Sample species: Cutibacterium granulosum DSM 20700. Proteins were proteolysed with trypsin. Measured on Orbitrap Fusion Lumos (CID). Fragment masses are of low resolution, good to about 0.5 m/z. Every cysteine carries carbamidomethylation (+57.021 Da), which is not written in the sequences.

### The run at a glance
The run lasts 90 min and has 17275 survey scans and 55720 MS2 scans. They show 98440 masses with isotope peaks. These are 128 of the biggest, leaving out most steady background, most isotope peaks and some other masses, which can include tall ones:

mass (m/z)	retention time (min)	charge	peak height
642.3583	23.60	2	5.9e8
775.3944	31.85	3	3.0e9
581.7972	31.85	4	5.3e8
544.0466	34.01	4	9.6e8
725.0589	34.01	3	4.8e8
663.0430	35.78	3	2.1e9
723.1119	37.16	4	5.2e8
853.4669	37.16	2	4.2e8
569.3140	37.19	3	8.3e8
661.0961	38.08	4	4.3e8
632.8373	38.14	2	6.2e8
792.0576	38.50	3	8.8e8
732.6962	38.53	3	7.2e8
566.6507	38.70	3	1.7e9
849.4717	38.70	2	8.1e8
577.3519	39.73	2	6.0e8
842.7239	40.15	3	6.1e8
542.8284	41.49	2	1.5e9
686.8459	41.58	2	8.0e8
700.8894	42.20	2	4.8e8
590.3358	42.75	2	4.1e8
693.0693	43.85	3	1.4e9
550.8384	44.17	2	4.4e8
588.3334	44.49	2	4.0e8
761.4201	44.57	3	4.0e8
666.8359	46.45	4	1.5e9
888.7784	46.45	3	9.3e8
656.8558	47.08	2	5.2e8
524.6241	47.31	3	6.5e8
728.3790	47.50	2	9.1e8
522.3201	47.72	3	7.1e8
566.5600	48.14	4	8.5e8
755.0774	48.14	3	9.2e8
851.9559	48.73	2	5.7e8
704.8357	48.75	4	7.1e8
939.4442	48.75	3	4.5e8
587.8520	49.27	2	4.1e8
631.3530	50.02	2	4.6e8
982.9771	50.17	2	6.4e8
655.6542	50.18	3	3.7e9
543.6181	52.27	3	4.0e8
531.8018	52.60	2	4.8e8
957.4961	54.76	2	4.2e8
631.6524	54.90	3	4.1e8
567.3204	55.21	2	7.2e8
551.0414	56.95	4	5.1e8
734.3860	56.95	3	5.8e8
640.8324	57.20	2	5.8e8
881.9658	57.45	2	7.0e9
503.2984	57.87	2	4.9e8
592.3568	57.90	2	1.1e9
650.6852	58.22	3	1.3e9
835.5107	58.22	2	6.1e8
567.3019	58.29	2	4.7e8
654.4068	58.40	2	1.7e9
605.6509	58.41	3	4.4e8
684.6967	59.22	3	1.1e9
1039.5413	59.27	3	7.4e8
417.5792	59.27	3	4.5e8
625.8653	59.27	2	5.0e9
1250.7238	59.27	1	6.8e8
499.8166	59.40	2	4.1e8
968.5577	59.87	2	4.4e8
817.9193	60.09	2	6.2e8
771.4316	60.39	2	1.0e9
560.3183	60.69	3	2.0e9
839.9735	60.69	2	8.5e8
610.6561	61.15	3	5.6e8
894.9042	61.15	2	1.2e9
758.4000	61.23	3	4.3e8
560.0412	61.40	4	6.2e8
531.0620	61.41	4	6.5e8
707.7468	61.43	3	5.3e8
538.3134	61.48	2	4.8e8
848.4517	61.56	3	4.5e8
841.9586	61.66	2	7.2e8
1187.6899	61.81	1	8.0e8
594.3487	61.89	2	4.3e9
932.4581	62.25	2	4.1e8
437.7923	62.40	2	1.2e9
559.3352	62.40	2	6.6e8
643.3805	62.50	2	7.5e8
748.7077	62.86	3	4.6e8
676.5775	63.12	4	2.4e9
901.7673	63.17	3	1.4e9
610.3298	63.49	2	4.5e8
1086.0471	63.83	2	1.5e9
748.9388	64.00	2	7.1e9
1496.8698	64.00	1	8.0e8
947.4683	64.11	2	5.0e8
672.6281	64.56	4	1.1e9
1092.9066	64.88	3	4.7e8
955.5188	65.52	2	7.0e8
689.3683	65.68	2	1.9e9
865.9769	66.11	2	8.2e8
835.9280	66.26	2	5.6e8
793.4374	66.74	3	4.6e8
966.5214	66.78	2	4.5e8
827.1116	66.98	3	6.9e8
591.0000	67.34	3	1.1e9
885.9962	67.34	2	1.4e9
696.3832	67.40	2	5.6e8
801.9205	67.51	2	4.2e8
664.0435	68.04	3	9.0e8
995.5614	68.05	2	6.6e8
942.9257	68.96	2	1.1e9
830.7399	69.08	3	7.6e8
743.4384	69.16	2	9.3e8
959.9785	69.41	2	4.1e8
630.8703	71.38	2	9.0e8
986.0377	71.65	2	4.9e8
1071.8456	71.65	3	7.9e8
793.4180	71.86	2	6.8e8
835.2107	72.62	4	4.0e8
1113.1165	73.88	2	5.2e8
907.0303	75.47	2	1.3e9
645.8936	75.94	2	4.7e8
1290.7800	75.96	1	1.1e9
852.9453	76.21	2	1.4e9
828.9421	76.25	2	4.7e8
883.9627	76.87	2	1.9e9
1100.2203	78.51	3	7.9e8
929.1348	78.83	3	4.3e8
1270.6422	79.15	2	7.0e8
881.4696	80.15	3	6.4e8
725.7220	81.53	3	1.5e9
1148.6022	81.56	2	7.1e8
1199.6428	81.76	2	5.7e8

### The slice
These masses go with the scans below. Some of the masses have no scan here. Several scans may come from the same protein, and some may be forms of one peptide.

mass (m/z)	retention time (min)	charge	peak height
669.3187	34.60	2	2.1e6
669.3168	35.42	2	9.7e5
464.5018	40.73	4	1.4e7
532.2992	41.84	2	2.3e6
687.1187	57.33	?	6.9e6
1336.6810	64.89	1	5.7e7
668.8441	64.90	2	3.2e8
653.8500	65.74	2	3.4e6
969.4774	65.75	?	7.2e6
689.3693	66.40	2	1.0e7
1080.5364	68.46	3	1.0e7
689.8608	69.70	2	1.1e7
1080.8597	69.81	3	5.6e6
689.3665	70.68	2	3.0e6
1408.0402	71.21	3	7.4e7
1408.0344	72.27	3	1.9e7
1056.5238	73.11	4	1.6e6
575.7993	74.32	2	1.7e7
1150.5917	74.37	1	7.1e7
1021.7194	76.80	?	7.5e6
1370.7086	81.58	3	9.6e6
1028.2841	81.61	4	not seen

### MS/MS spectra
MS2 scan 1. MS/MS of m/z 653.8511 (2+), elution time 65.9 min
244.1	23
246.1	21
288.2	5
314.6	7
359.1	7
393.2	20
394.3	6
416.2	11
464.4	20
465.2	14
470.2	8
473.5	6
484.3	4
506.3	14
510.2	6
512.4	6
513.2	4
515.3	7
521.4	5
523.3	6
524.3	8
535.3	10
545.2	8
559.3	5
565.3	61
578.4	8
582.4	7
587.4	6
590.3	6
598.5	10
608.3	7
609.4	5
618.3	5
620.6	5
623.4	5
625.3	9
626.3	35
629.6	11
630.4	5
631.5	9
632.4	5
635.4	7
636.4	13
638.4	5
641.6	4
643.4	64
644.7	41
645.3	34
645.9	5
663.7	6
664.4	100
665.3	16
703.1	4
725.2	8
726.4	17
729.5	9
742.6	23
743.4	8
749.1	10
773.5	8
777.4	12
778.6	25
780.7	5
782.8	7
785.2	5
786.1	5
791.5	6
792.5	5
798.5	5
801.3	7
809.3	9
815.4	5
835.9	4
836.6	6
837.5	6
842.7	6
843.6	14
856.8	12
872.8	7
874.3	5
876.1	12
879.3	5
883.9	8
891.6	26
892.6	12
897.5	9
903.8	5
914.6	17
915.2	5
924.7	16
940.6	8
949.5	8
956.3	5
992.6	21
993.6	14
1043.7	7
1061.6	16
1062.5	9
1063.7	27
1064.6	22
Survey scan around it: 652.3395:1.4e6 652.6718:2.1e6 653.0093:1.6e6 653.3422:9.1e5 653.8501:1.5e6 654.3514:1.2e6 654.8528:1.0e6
Explained peaks:
664.4 y6
643.4 b6
565.3 y5
644.7 parent-H2O(2+)
626.3 b6-NH3
1063.7 y10
891.6 y8
742.6 b7
244.1 b2
1064.6 y10 M+1
246.1 y2
992.6 y9
393.2 y3
464.4 y4
914.6 b9
665.3 y6 M+1
1061.6 b10
993.6 y9 M+1
843.6 b8
777.4 y7
892.6 y8 M+1
416.2 b4
897.5 b9-NH3
625.3 b6-H2O or y11(2+)
1062.5 b10 M+1
743.4 b7 M+1
394.3 y3 M+1
513.2 b5-NH3
Suggested sequence: GWATNIVTAFAR 99%
Protein: Methylmalonyl-CoA carboxyltransferase (H641_04588, U1EZ43)

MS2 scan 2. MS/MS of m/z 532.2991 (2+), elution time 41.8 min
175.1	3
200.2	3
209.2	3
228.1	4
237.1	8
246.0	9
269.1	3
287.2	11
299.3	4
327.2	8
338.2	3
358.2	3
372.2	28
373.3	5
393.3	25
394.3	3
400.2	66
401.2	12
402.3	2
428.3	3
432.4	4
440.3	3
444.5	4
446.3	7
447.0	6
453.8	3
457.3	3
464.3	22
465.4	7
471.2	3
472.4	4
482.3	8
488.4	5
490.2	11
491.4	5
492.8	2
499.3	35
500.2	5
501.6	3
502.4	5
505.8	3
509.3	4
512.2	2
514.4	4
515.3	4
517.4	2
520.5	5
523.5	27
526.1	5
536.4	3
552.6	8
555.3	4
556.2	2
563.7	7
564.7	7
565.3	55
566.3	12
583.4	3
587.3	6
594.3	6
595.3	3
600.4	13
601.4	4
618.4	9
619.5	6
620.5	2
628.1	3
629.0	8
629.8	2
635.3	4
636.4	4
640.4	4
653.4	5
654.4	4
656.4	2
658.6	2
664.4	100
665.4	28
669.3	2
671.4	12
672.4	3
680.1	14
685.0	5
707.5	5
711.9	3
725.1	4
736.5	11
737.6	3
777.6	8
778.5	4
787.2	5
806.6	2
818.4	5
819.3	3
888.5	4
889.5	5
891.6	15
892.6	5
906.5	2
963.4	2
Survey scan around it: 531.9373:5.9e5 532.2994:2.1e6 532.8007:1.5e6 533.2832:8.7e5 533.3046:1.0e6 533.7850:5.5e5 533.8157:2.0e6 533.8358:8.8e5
Against scan 1, the neutral mass is about 243.10 Da lighter. Shared peaks include that scan's y3, y4, y5, y6, y7 and y8. Moved by the same mass: that scan's b6 to 400.2 (b4 here), b7 to 499.3 (b5 here), b8 to 600.4 (b6 here), b9 to 671.4 (b7 here), b10 to 818.4 (b8 here).
Explained peaks:
664.4 y6
400.2 b4
565.3 y5
499.3 b5
372.2 a4
665.4 y6 M+1
523.5 parent-H2O(2+)
393.3 y3
464.3 y4
891.6 y8
600.4 b6
401.2 b4 M+1
566.3 y5 M+1
671.4 b7
287.2 b3
482.3 b5-NH3
777.6 y7
465.4 y4 M+1
500.2 b5 M+1
818.4 b8
892.6 y8 M+1
889.5 b9
653.4 b7-H2O
601.4 b6 M+1
778.5 y7 M+1
672.4 b7 M+1
583.4 b6-NH3
394.3 y3 M+1
819.3 b8 M+1
Suggested sequence: ATNIVTAFAR 99%
Protein: Methylmalonyl-CoA carboxyltransferase (H641_04588, U1EZ43)

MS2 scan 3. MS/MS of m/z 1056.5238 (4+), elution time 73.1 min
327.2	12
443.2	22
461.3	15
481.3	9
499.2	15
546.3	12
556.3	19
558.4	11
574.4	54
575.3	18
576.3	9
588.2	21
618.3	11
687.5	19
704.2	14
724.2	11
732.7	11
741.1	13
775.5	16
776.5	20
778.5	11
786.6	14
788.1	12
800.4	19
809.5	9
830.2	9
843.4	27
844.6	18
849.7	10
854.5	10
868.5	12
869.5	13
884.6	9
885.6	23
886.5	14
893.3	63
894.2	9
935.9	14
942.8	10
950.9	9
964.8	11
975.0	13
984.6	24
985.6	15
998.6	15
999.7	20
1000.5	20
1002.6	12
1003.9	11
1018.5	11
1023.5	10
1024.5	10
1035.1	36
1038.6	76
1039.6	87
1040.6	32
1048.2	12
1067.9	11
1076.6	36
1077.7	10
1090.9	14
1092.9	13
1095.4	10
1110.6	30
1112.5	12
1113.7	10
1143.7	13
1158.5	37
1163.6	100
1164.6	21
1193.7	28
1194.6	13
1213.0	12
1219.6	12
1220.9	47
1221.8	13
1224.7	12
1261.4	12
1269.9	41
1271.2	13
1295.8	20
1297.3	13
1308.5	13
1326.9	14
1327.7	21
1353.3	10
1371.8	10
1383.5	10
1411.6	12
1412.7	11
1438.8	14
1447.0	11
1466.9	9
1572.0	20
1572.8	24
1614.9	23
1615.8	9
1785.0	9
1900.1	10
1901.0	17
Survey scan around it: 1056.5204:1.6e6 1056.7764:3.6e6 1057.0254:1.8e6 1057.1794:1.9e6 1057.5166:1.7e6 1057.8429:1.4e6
Explained peaks:
1163.6 y21(2+)
893.3 y16(2+)
574.4 b5
1220.9 y22(2+)
1269.9 y23(2+)
1110.6 b10-H2O
443.2 b4-H2O
556.3 b5-H2O
575.3 b5 M+1
461.3 b4
1326.9 y24(2+)
869.5 y8-NH3
1112.5 b20(2+)
1219.6 b22(2+)
868.5 y8-H2O
Suggested sequence: LLSFLPQNNTEDAQIVNPNN(deam)DVSPDESLRDVVPLDTN(deam)K 35%; alternatively LLSFLPQNNTEDAQIVNPN(deam)NDVSPDESLRDVVPLDTN(deam)K 30%
Protein: Methylmalonyl-CoA carboxyltransferase (H641_04588, U1EZ43), if the peptide is right

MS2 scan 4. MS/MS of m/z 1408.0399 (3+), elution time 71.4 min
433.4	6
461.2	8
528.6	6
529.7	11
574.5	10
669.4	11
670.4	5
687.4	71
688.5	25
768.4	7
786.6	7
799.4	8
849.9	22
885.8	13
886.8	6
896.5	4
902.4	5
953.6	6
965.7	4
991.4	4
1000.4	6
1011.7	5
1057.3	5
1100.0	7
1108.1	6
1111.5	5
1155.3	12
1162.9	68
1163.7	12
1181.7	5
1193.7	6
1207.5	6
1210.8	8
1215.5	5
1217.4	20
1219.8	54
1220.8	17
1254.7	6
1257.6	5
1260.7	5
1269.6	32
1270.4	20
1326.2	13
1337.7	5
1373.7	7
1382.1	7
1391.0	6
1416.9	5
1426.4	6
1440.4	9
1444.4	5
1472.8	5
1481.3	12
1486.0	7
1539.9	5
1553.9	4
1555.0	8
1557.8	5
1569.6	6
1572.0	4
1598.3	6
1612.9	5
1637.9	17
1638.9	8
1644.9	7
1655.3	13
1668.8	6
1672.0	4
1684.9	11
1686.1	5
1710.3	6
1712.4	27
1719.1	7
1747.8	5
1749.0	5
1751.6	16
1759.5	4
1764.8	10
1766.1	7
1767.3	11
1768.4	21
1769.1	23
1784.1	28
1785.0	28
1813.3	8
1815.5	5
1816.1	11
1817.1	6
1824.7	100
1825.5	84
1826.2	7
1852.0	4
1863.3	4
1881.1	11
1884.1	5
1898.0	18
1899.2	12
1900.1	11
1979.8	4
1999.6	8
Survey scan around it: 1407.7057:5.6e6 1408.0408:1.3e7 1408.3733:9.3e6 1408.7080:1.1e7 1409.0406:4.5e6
Explained peaks:
1824.7 y33(2+)
687.4 y6
1162.9 y21(2+)
1219.8 b22(2+)
1269.6 y11 or y23(2+)
1784.1 b16
1712.4 y31(2+)
688.5 y6 M+1
849.9 y15(2+)
1768.4 b32(2+)
1217.4 y33(3+)
1898.0 b17
885.8 y8
1326.2 y24(2+)
1655.3 y30(2+)
1684.9 b15
669.4 y6-H2O
1881.1 b17-NH3
1816.1 y33-H2O(2+)
574.5 b5
1210.8 b22-H2O(2+)
461.2 b4
799.4 b7
1766.1 b16-H2O
1719.1 b31(2+)
1486.0 y13
786.6 y7
886.8 y8 M+1
1598.3 y29(2+)
1884.1 y17
1057.3 y19(2+)
1257.6 b11
1686.1 b15 M+1
1553.9 b14-H2O
1572.0 b14
896.5 b8-NH3
Suggested sequence: LLSFLPQNNTEDAQIVNPN(deam)NDVSPDESLRDVVPLDTNK 40%; alternatively LLSFLPQNNTEDAQIVNPNN(deam)DVSPDESLRDVVPLDTNK 30%; alternatively LLSFLPQNNTEDAQIVN(deam)PNNDVSPDESLRDVVPLDTNK 10%
Protein: Methylmalonyl-CoA carboxyltransferase (H641_04588, U1EZ43), if the peptide is right

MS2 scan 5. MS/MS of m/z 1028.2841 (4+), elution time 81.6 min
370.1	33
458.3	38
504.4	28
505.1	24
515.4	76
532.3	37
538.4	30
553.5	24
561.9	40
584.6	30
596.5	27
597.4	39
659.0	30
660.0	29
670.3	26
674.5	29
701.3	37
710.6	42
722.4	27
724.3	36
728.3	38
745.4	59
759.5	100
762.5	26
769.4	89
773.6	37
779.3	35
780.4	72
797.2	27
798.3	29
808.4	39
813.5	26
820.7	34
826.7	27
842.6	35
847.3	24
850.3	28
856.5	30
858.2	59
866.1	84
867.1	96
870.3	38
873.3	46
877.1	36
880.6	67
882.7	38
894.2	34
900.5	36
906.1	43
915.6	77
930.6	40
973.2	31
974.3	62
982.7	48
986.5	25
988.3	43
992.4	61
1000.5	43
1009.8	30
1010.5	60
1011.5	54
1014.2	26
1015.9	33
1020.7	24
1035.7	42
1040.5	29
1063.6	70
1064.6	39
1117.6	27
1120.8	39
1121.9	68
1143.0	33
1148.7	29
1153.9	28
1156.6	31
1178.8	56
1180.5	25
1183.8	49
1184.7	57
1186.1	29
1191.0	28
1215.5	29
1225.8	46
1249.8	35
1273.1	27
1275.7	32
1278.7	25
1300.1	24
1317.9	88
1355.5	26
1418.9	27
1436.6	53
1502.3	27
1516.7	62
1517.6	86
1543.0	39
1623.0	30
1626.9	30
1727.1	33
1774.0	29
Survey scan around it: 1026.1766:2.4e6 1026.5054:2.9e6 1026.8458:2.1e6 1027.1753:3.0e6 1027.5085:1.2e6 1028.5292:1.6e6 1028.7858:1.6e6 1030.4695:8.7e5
Explained peaks:
515.4 y5
780.4 b7
1063.6 y9
1516.7 b13
1064.6 y9 M+1
458.3 y4
532.3 b5
1143.0 y21(2+)
973.2 y18(2+)
1191.0 b21(2+)
762.5 b7-H2O
Suggested sequence: AAEFITFCDSFNIPLVQLVDVPGFLPGVQQEYGGIIR 90%
Protein: Methylmalonyl-CoA carboxyltransferase (H641_04588, U1EZ43)

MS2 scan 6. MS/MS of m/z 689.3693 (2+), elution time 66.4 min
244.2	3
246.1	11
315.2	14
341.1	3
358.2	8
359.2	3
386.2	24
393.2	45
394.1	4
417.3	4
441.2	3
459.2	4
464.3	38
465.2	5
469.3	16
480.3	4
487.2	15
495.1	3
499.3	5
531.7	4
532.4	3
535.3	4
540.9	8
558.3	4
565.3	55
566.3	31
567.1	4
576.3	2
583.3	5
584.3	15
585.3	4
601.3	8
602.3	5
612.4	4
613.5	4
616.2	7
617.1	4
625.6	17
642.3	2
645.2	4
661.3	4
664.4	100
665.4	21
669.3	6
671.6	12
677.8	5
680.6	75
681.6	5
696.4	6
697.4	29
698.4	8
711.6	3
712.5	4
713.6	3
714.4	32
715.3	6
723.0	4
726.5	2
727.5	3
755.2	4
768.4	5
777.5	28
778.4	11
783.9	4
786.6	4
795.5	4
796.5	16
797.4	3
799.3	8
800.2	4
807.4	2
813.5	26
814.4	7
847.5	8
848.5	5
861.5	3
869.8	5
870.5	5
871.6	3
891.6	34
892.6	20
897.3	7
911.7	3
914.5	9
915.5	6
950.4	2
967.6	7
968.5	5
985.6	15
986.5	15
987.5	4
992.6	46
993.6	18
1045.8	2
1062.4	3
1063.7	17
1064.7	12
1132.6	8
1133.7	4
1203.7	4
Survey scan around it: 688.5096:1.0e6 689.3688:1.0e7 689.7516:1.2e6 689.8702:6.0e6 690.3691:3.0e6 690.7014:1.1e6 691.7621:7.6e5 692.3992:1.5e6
Compared with scan 1, this peptide measures about 71.04 Da heavier. Recurring here: scan 1's y3, y4, y5, y6, y7, y8, y9 and y10. Moved by the same mass: scan 1's b2 to 315.2 (b3 here), b4 to 487.2 (b5 here), b6 to 714.4 (b7 here), b7 to 813.5 (b8 here), b8 to 914.5 (b9 here).
Explained peaks:
664.4 y6
680.6 parent-H2O(2+)
565.3 y5
992.6 y9
393.2 y3
464.3 y4
891.6 y8
714.4 b7
697.4 b7-NH3
777.5 y7
813.5 b8
386.2 b4
665.4 y6 M+1
892.6 y8 M+1
993.6 y9 M+1
1063.7 y10
625.6 y11(2+)
469.3 b5-H2O
796.5 b8-NH3
487.2 b5
985.6 b10
584.3 b6-NH3
315.2 b3
1064.7 y10 M+1
778.4 y7 M+1
246.1 y2
914.5 b9
698.4 b7-NH3 M+1
601.3 b6
358.2 a4
1132.6 b11
967.6 b10-H2O
814.4 b8 M+1
696.4 b7-H2O
915.5 b9 M+1
715.3 b7 M+1
583.3 b6-H2O
465.2 y4 M+1
459.2 a5
394.1 y3 M+1
1203.7 b12
585.3 b6-NH3 M+1
1133.7 b11 M+1
795.5 b8-H2O
797.4 b8-NH3 M+1
Suggested sequence: AGWATNIVTAFAR 99%
Protein: Methylmalonyl-CoA carboxyltransferase (H641_04588, U1EZ43)

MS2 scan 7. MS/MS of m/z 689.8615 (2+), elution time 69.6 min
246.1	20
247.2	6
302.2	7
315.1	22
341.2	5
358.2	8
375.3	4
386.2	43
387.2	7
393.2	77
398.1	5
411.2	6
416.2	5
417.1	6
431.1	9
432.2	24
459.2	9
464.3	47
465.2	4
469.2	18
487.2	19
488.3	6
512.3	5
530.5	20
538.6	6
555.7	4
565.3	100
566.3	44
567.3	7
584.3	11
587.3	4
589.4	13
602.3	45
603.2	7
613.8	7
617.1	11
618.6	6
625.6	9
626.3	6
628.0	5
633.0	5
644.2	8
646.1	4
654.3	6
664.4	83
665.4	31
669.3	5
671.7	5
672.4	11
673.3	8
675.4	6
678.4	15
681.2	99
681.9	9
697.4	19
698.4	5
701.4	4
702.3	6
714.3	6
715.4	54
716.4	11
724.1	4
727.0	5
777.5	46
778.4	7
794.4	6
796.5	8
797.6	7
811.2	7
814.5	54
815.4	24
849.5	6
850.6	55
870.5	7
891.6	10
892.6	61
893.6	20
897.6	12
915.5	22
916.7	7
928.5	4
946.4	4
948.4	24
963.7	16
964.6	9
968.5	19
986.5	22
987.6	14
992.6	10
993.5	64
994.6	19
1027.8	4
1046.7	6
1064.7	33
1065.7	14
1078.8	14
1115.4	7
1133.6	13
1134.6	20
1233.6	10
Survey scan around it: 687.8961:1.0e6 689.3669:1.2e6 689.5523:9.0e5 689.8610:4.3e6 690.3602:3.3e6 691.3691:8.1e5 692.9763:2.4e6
Against scan 6, the neutral mass is about 0.98 Da heavier. Shared peaks include that scan's b4, b5, y2, y3, y4, y5, y6 and y7.
Explained peaks:
565.3 y5
681.2 parent-H2O(2+)
664.4 y6
393.2 y3
993.5 y9
892.6 y8
715.4 b7
814.5 b8
464.3 y4
777.5 y7
602.3 b6
566.3 y5 M+1
386.2 b4
1064.7 y10
665.4 y6 M+1
815.4 b8 M+1
986.5 b10
315.1 b3
915.5 b9
246.1 y2
893.6 y8 M+1
994.6 y9 M+1
487.2 b5
697.4 b7-H2O
968.5 b10-H2O
469.2 b5-H2O
1065.7 y10 M+1
987.6 b10 M+1
1133.6 b11
716.4 b7 M+1
584.3 b6-H2O
358.2 a4
796.5 b8-H2O
916.7 b9 M+1
778.4 y7 M+1
387.2 b4 M+1
603.2 b6 M+1
654.3 y12(2+)
488.3 b5 M+1
375.3 y3-H2O
465.2 y4 M+1
Suggested sequence: AGWATN(deam)IVTAFAR 99%
Protein: Methylmalonyl-CoA carboxyltransferase (H641_04588, U1EZ43)

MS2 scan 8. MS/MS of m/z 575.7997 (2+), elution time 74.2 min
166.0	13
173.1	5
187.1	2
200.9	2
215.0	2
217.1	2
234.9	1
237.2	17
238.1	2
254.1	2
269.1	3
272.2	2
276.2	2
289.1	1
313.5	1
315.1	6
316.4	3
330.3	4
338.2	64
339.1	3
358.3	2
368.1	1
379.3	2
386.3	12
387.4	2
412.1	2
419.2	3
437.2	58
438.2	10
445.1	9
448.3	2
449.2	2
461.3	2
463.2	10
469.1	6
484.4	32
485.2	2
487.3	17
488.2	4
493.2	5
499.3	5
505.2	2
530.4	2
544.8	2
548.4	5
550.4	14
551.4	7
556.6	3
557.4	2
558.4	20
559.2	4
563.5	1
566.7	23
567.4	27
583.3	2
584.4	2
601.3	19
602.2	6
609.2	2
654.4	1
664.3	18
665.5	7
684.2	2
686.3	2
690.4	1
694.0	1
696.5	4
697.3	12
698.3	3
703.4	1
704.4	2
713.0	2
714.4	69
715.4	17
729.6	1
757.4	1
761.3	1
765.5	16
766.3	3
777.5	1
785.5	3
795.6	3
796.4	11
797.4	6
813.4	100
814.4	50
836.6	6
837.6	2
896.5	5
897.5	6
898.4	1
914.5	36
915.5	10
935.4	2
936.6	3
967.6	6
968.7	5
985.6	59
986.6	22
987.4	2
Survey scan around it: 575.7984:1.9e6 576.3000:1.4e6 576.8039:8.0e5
Against scan 6, the neutral mass is about 227.14 Da lighter. Recurring here: scan 6's b3, b4, b5, b6, b7, b8, b9 and b10. Moved by the same mass: that scan's y3 to 166.0 (y1 here), y4 to 237.2 (y2 here), y5 to 338.2 (y3 here), y6 to 437.2 (y4 here), y7 to 550.4 (y5 here).
Explained peaks:
813.4 b8
714.4 b7
338.2 y3
985.6 b10
437.2 y4
814.4 b8 M+1
914.5 b9
566.7 parent-H2O(2+)
986.6 b10 M+1
601.3 b6
664.3 y6
487.3 b5
715.4 b7 M+1
237.2 y2
765.5 y7
550.4 y5
166.0 y1
697.3 b7-NH3
386.3 b4
796.4 b8-NH3
915.5 b9 M+1
438.2 y4 M+1
551.4 y5 M+1
665.5 y6 M+1
602.2 b6 M+1
967.6 b10-H2O
315.1 b3
797.4 b8-NH3 M+1
897.5 b9-NH3
836.6 y8
896.5 b9-H2O
488.2 b5 M+1
766.3 y7 M+1
419.2 y4-H2O
785.5 a8
698.3 b7-NH3 M+1
584.4 b6-NH3
358.3 a4
387.4 b4 M+1
837.6 y8 M+1
898.4 b9-NH3 M+1
Suggested sequence: AGWATNIVTAF 99%
Protein: Methylmalonyl-CoA carboxyltransferase (H641_04588, U1EZ43)

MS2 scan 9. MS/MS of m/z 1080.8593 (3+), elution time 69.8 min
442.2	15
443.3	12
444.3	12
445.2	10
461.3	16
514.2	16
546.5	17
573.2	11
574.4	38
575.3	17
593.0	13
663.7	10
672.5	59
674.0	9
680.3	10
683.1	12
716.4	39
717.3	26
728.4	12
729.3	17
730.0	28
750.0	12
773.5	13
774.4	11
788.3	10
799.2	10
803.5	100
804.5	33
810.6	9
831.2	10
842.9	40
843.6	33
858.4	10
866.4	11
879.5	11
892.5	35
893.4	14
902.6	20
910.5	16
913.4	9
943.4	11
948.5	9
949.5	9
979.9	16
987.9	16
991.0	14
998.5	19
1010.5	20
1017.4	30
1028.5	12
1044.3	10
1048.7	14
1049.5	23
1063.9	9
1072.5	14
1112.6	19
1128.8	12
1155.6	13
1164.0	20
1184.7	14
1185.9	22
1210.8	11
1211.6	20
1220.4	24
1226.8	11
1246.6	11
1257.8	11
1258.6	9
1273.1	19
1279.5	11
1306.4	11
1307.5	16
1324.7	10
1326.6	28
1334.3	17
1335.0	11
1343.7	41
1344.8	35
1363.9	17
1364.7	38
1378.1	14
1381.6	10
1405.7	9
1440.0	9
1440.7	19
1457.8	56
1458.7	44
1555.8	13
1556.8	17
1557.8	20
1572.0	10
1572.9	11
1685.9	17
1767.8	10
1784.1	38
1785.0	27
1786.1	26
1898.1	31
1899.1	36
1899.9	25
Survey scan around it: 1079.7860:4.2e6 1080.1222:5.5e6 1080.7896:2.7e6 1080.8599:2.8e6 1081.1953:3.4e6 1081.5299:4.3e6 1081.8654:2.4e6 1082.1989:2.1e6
Explained peaks:
803.5 y7
672.5 y12(2+)
1457.8 y13
1458.7 y13 M+1
1343.7 y12
842.9 b15(2+)
716.4 y6
574.4 b5
1784.1 b16
1899.1 b17 M+1
1344.8 y12 M+1
892.5 b16(2+)
804.5 y7 M+1
1898.1 b17
1017.4 y9
1326.6 y12-NH3
1785.0 b16 M+1
902.6 y8
1557.8 y14 M+1
1440.7 y13-NH3
1112.6 b20(2+)
575.3 b5 M+1
1556.8 y14
1334.3 y24(2+)
461.3 b4
1128.8 b10
1210.8 b22-H2O(2+)
1246.6 y11
1257.8 b11
1258.6 b11 M+1
Suggested sequence: LLSFLPQNNTEDAQIVNPN(deam)NDVSPDESLR 50%; alternatively LLSFLPQNNTEDAQIVNPNN(deam)DVSPDESLR 50%
Protein: Methylmalonyl-CoA carboxyltransferase (H641_04588, U1EZ43)

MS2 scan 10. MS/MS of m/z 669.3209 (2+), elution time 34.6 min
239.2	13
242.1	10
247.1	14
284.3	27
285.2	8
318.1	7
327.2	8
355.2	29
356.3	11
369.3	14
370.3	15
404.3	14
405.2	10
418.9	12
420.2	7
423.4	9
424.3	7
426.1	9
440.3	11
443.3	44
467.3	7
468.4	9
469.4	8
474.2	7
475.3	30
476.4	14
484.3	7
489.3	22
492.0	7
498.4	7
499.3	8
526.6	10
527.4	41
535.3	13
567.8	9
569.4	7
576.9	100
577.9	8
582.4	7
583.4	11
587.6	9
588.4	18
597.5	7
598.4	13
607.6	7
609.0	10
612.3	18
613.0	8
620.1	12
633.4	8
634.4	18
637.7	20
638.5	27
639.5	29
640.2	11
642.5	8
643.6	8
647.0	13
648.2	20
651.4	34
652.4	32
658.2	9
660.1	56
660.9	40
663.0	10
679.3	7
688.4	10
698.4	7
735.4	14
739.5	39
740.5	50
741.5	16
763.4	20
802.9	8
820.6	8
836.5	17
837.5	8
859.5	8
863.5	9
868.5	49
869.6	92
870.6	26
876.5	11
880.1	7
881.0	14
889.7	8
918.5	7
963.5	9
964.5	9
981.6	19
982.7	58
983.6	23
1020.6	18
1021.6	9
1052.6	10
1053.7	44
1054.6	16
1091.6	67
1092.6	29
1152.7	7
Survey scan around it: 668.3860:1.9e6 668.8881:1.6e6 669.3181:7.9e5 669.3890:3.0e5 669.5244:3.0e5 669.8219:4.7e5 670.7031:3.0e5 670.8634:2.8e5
Explained peaks:
1091.6 y11
660.1 parent-H2O(2+)
1092.6 y11 M+1
648.2 y6
763.4 y7
1020.6 y10
247.1 b2
535.3 y5
620.1 y12(2+)
876.5 y8
1021.6 y10 M+1
963.5 y9
859.5 y8-NH3
918.5 b9
420.2 y4
318.1 b3
Suggested sequence: VM(ox)AGSLDIDASDK 90%
Protein: Methylmalonyl-CoA carboxyltransferase (H641_04588, U1EZ43)

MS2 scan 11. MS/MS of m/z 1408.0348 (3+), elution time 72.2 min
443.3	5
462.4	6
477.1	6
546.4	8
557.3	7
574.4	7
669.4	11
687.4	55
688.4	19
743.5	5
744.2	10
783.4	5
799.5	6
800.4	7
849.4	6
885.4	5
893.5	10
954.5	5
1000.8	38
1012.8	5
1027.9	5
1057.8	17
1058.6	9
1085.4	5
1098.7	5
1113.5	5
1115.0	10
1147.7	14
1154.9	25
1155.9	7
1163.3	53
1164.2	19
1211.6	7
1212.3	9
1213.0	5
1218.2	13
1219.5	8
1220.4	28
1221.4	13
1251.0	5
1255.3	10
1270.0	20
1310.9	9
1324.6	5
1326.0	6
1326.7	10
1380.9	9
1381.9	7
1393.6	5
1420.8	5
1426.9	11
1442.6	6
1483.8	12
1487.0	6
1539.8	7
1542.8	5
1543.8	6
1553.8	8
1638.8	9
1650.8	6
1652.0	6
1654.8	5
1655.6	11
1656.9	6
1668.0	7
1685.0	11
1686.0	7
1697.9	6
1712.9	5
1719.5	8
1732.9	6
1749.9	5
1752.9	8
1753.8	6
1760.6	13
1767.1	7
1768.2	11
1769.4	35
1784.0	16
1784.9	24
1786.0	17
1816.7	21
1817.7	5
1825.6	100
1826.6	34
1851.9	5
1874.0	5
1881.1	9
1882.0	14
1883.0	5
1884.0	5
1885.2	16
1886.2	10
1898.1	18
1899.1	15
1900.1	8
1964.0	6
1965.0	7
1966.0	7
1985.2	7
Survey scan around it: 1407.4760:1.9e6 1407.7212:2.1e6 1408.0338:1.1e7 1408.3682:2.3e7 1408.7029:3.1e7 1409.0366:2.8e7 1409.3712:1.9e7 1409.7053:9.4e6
Explained peaks:
687.4 y6
1163.3 y21(2+)
1000.8 y9
1220.4 y22(2+)
1784.9 y16
1270.0 y23(2+) or y11
688.4 y6 M+1
1898.1 b17
1786.0 y16 M+1
1057.8 y19(2+)
1784.0 b16
1899.1 b17 M+1
1685.0 b15
1426.9 b13-NH3
669.4 y6-H2O
1655.6 y30(2+)
1115.0 y20(2+)
1881.1 b17-NH3 or y34(2+)
546.4 a5
1553.8 b14-H2O
1686.0 b15 M+1
574.4 b5
1668.0 b15-NH3
799.5 b7
1697.9 y15
Suggested sequence: LLSFLPQNNTEDAQIVNPNN(deam)DVSPDESLRDVVPLDTNK 60%; alternatively LLSFLPQNNTEDAQIVNPN(deam)NDVSPDESLRDVVPLDTNK 30%
Protein: Methylmalonyl-CoA carboxyltransferase (H641_04588, U1EZ43)

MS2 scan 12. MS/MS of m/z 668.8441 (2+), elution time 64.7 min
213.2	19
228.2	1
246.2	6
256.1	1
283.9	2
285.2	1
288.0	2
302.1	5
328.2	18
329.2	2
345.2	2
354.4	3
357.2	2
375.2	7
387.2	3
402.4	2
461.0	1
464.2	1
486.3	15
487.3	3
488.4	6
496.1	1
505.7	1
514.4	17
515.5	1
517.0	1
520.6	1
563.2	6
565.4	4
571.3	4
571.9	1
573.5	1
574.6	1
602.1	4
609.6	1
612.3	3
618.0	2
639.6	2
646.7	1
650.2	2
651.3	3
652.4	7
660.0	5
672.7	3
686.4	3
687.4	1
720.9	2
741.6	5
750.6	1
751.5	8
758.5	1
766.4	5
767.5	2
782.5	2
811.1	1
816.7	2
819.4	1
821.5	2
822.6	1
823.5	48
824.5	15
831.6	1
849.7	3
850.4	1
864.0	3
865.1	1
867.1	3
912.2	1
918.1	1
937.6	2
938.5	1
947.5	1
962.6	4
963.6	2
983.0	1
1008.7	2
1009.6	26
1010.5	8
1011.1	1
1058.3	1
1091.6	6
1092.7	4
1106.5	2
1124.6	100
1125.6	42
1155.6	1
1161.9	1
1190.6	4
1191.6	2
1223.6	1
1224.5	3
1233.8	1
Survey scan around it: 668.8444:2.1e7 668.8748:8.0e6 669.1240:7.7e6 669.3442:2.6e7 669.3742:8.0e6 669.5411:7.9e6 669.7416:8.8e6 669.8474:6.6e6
Explained peaks:
1124.6 y9
823.5 y7
1125.6 y9 M+1
1009.6 y8
213.2 b2
328.2 b3
514.4 b4
486.3 a4
824.5 y7 M+1
1010.5 y8 M+1
375.2 y3
1091.6 b9
488.4 y4
246.2 y2
660.0 parent-H2O(2+)
766.4 y6
571.3 b5
962.6 b8
1190.6 b10
1092.7 b9 M+1
651.3 y5
686.4 b6
612.3 y10(2+)
821.5 a7
1191.6 b10 M+1
1106.5 y9-H2O
963.6 b8 M+1
767.5 y6 M+1
515.5 b4 M+1
687.4 b6 M+1
Suggested sequence: IVDWGDYLEVK 99%
Protein: Methylmalonyl-CoA carboxyltransferase (H641_04588, U1EZ43)

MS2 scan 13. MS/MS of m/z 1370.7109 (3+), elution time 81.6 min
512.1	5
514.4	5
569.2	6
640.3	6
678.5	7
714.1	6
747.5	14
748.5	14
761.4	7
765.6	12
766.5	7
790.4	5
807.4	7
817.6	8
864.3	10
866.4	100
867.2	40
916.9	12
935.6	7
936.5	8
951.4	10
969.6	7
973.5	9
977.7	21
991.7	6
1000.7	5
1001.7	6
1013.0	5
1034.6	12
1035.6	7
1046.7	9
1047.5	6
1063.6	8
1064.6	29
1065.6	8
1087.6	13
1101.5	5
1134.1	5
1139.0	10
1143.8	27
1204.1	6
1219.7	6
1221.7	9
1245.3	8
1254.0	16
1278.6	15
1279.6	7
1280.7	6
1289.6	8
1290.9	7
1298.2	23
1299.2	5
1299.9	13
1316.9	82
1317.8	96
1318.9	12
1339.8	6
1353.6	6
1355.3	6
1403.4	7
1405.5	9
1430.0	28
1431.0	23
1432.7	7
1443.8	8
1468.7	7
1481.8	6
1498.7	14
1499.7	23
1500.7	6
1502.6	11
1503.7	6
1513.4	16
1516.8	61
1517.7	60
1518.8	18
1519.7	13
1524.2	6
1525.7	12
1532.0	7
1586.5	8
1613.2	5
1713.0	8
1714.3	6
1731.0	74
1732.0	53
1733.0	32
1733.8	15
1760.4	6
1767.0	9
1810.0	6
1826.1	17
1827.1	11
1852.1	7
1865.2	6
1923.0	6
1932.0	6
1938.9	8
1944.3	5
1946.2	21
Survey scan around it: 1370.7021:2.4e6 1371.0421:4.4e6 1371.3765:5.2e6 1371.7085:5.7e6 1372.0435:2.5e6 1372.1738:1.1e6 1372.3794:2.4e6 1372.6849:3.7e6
The same neutral mass as scan 5, in a different charge state and at about the same time. The peaks in common include that scan's b13, y9 and y18(2+).
Explained peaks:
866.4 y16(2+)
1316.9 y12
1731.0 y16
1516.8 b13
1517.7 b13 M+1
1732.0 y16 M+1
1430.0 y13
1431.0 y13 M+1
1298.2 y24(2+)
1499.7 b13-NH3
977.7 b17(2+)
1826.1 b16
1498.7 b13-H2O
1299.9 y12-NH3
864.3 b15(2+)
973.5 y18(2+)
1046.7 y9-NH3
817.6 y15(2+)
1063.6 y9
1713.0 y16-H2O
935.6 y8
678.5 y6
1500.7 b13-NH3 M+1
1219.7 y11
1047.5 y9-NH3 M+1
514.4 b5-H2O
Suggested sequence: AAEFITFCDSFNIPLVQLVDVPGFLPGVQQEYGGIIR 90%
Protein: Methylmalonyl-CoA carboxyltransferase (H641_04588, U1EZ43)

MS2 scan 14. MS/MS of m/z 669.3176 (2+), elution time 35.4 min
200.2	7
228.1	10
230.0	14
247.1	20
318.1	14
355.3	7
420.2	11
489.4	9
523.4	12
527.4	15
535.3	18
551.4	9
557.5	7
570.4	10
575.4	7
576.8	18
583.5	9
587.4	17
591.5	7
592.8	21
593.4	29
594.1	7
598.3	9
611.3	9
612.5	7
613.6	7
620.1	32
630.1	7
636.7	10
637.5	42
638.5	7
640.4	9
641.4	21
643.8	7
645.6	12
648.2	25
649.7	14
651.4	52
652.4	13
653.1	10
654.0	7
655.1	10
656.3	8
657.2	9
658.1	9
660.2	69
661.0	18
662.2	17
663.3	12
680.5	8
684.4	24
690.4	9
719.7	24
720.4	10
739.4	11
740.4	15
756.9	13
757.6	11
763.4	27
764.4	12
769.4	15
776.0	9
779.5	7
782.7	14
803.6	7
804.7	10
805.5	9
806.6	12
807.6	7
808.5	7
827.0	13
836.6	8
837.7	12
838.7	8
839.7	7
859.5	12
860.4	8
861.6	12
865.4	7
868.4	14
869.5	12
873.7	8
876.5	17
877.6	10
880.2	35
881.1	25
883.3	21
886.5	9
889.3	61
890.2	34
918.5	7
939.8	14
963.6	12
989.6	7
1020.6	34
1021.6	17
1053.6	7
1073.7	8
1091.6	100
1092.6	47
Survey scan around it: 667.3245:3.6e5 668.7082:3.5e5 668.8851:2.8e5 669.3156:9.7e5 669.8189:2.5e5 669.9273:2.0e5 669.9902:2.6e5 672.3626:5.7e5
Same precursor as scan 10. Recurring here: that scan's y4, y5, y7, y8, y9, y10, y11 and y12(2+).
Explained peaks:
1091.6 y11
660.2 parent-H2O(2+)
1092.6 y11 M+1
1020.6 y10
620.1 y12(2+)
763.4 y7
247.1 b2
535.3 y5
1021.6 y10 M+1
876.5 y8
318.1 b3
859.5 y8-NH3
963.6 y9
764.4 y7 M+1
420.2 y4
877.6 y8 M+1
690.4 b7
1073.7 y11-H2O
860.4 y8-NH3 M+1
918.5 b9
803.6 b8
557.5 b6-H2O
989.6 b10
575.4 b6
Suggested sequence: VM(ox)AGSLDIDASDK 99%
Protein: Methylmalonyl-CoA carboxyltransferase (H641_04588, U1EZ43)

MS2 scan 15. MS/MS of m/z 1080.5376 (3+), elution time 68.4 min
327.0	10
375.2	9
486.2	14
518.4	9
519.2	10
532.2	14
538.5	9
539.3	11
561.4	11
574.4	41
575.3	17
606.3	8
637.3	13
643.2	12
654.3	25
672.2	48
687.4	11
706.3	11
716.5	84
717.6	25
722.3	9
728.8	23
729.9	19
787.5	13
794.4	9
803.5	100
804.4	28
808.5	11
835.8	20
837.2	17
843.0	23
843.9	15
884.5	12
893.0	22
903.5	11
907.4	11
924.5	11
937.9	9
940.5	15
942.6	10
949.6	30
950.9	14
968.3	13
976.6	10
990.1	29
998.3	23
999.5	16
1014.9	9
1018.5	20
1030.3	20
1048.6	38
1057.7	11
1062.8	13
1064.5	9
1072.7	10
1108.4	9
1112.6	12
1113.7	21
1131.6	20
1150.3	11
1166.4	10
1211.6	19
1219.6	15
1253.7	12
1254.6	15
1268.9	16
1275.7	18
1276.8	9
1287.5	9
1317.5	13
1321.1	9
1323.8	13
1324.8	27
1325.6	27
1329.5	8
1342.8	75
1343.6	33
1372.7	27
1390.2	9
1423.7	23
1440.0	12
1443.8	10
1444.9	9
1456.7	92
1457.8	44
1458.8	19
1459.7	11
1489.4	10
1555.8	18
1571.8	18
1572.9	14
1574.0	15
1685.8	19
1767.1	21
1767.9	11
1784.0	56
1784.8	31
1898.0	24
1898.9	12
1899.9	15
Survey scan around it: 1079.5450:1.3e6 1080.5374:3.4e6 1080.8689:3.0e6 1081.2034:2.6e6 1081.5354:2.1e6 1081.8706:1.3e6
Explained peaks:
803.5 y7
1456.7 y13
716.5 y6
1342.8 y12
1784.0 b16
672.2 y12(2+)
1457.8 y13 M+1
574.4 b5
1343.6 y12 M+1
949.6 b17(2+)
804.4 y7 M+1
1372.7 b12
717.6 y6 M+1
1898.0 b17
998.3 b18(2+)
843.0 b15(2+)
1131.6 y10
1555.8 y14
1571.8 b14
575.3 b5 M+1
1572.9 b14 M+1
884.5 y8-H2O
1898.9 b17 M+1
1253.7 b23-H2O(2+)
1443.8 b13
1444.9 b13 M+1
375.2 y3
1390.2 y25(2+)
Suggested sequence: LLSFLPQNNTEDAQIVNPNNDVSPDESLR 90%
Protein: Methylmalonyl-CoA carboxyltransferase (H641_04588, U1EZ43)

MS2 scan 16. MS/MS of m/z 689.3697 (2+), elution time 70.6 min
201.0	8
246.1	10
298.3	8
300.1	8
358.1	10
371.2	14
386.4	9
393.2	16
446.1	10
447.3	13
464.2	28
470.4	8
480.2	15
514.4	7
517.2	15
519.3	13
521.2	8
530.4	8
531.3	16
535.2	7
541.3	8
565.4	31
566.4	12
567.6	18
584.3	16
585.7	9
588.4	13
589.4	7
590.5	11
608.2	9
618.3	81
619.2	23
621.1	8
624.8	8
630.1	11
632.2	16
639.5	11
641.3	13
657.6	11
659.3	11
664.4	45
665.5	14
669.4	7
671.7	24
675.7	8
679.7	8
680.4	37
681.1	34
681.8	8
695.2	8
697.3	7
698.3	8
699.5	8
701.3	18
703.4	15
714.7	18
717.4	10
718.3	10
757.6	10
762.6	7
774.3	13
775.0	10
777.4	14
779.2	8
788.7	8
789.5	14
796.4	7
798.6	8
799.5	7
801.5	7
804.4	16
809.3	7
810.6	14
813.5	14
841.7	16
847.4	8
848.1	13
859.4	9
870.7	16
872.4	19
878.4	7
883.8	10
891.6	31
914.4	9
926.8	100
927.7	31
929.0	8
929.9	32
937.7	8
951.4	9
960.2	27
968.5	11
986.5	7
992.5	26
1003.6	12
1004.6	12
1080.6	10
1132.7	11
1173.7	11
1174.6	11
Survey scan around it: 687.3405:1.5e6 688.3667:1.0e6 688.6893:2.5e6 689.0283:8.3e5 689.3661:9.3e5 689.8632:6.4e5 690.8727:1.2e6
The same precursor as scan 6, but 4 min later. Recurring here: scan 6's y2, y3, y4, y5, y6, y7, y8 and y9.
Explained peaks:
664.4 y6
680.4 parent-H2O(2+)
891.6 y8
565.4 y5
464.2 y4
992.5 y9
393.2 y3
584.3 b6-NH3
777.4 y7
665.5 y6 M+1
813.5 b8
447.3 y4-NH3
566.4 y5 M+1
1132.7 b11
246.1 y2
386.4 b4
796.4 b8-NH3
697.3 b7-NH3
Suggested sequence: AGWATNIVTAFAR 99%
Protein: Methylmalonyl-CoA carboxyltransferase (H641_04588, U1EZ43)

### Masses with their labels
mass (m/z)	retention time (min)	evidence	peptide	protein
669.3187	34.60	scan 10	VM(ox)AGSLDIDASDK	Methylmalonyl-CoA carboxyltransferase (U1EZ43)
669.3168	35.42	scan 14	VM(ox)AGSLDIDASDK	Methylmalonyl-CoA carboxyltransferase (U1EZ43)
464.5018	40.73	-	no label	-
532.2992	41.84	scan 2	ATNIVTAFAR	Methylmalonyl-CoA carboxyltransferase (U1EZ43)
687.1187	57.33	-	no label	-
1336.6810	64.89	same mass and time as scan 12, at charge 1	IVDWGDYLEVK	Methylmalonyl-CoA carboxyltransferase (U1EZ43)
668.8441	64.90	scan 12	IVDWGDYLEVK	Methylmalonyl-CoA carboxyltransferase (U1EZ43)
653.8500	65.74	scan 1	GWATNIVTAFAR	Methylmalonyl-CoA carboxyltransferase (U1EZ43)
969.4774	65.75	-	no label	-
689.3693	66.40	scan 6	AGWATNIVTAFAR	Methylmalonyl-CoA carboxyltransferase (U1EZ43)
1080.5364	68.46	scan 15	LLSFLPQNNTEDAQIVNPNNDVSPDESLR	Methylmalonyl-CoA carboxyltransferase (U1EZ43)
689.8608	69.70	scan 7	AGWATN(deam)IVTAFAR	Methylmalonyl-CoA carboxyltransferase (U1EZ43)
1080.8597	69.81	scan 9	LLSFLPQNNTEDAQIVNPN(deam)NDVSPDESLR (site uncertain)	Methylmalonyl-CoA carboxyltransferase (U1EZ43)
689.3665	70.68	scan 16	AGWATNIVTAFAR	Methylmalonyl-CoA carboxyltransferase (U1EZ43)
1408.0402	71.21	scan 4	LLSFLPQNNTEDAQIVNPN(deam)NDVSPDESLRDVVPLDTNK (only a guess)	Methylmalonyl-CoA carboxyltransferase (U1EZ43), if the peptide is right
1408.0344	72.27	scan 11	LLSFLPQNNTEDAQIVNPNN(deam)DVSPDESLRDVVPLDTNK (site uncertain)	Methylmalonyl-CoA carboxyltransferase (U1EZ43)
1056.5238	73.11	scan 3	LLSFLPQNNTEDAQIVNPNN(deam)DVSPDESLRDVVPLDTN(deam)K (only a guess)	Methylmalonyl-CoA carboxyltransferase (U1EZ43), if the peptide is right
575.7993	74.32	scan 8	AGWATNIVTAF	Methylmalonyl-CoA carboxyltransferase (U1EZ43)
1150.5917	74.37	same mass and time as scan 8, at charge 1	AGWATNIVTAF	Methylmalonyl-CoA carboxyltransferase (U1EZ43)
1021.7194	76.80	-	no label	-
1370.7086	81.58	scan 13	AAEFITFCDSFNIPLVQLVDVPGFLPGVQQEYGGIIR	Methylmalonyl-CoA carboxyltransferase (U1EZ43)
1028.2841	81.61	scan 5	AAEFITFCDSFNIPLVQLVDVPGFLPGVQQEYGGIIR	Methylmalonyl-CoA carboxyltransferase (U1EZ43)

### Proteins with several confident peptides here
- Scans 1, 2, 5, 6, 7, 8, 9, 10, 11, 12, 13, 14, 15 and 16: 9 peptides of Methylmalonyl-CoA carboxyltransferase (H641_04588, U1EZ43). These scans cover residues 252-289, 300-323 and 338-387 of its 524 residues. Scans 3 and 4 may belong here too.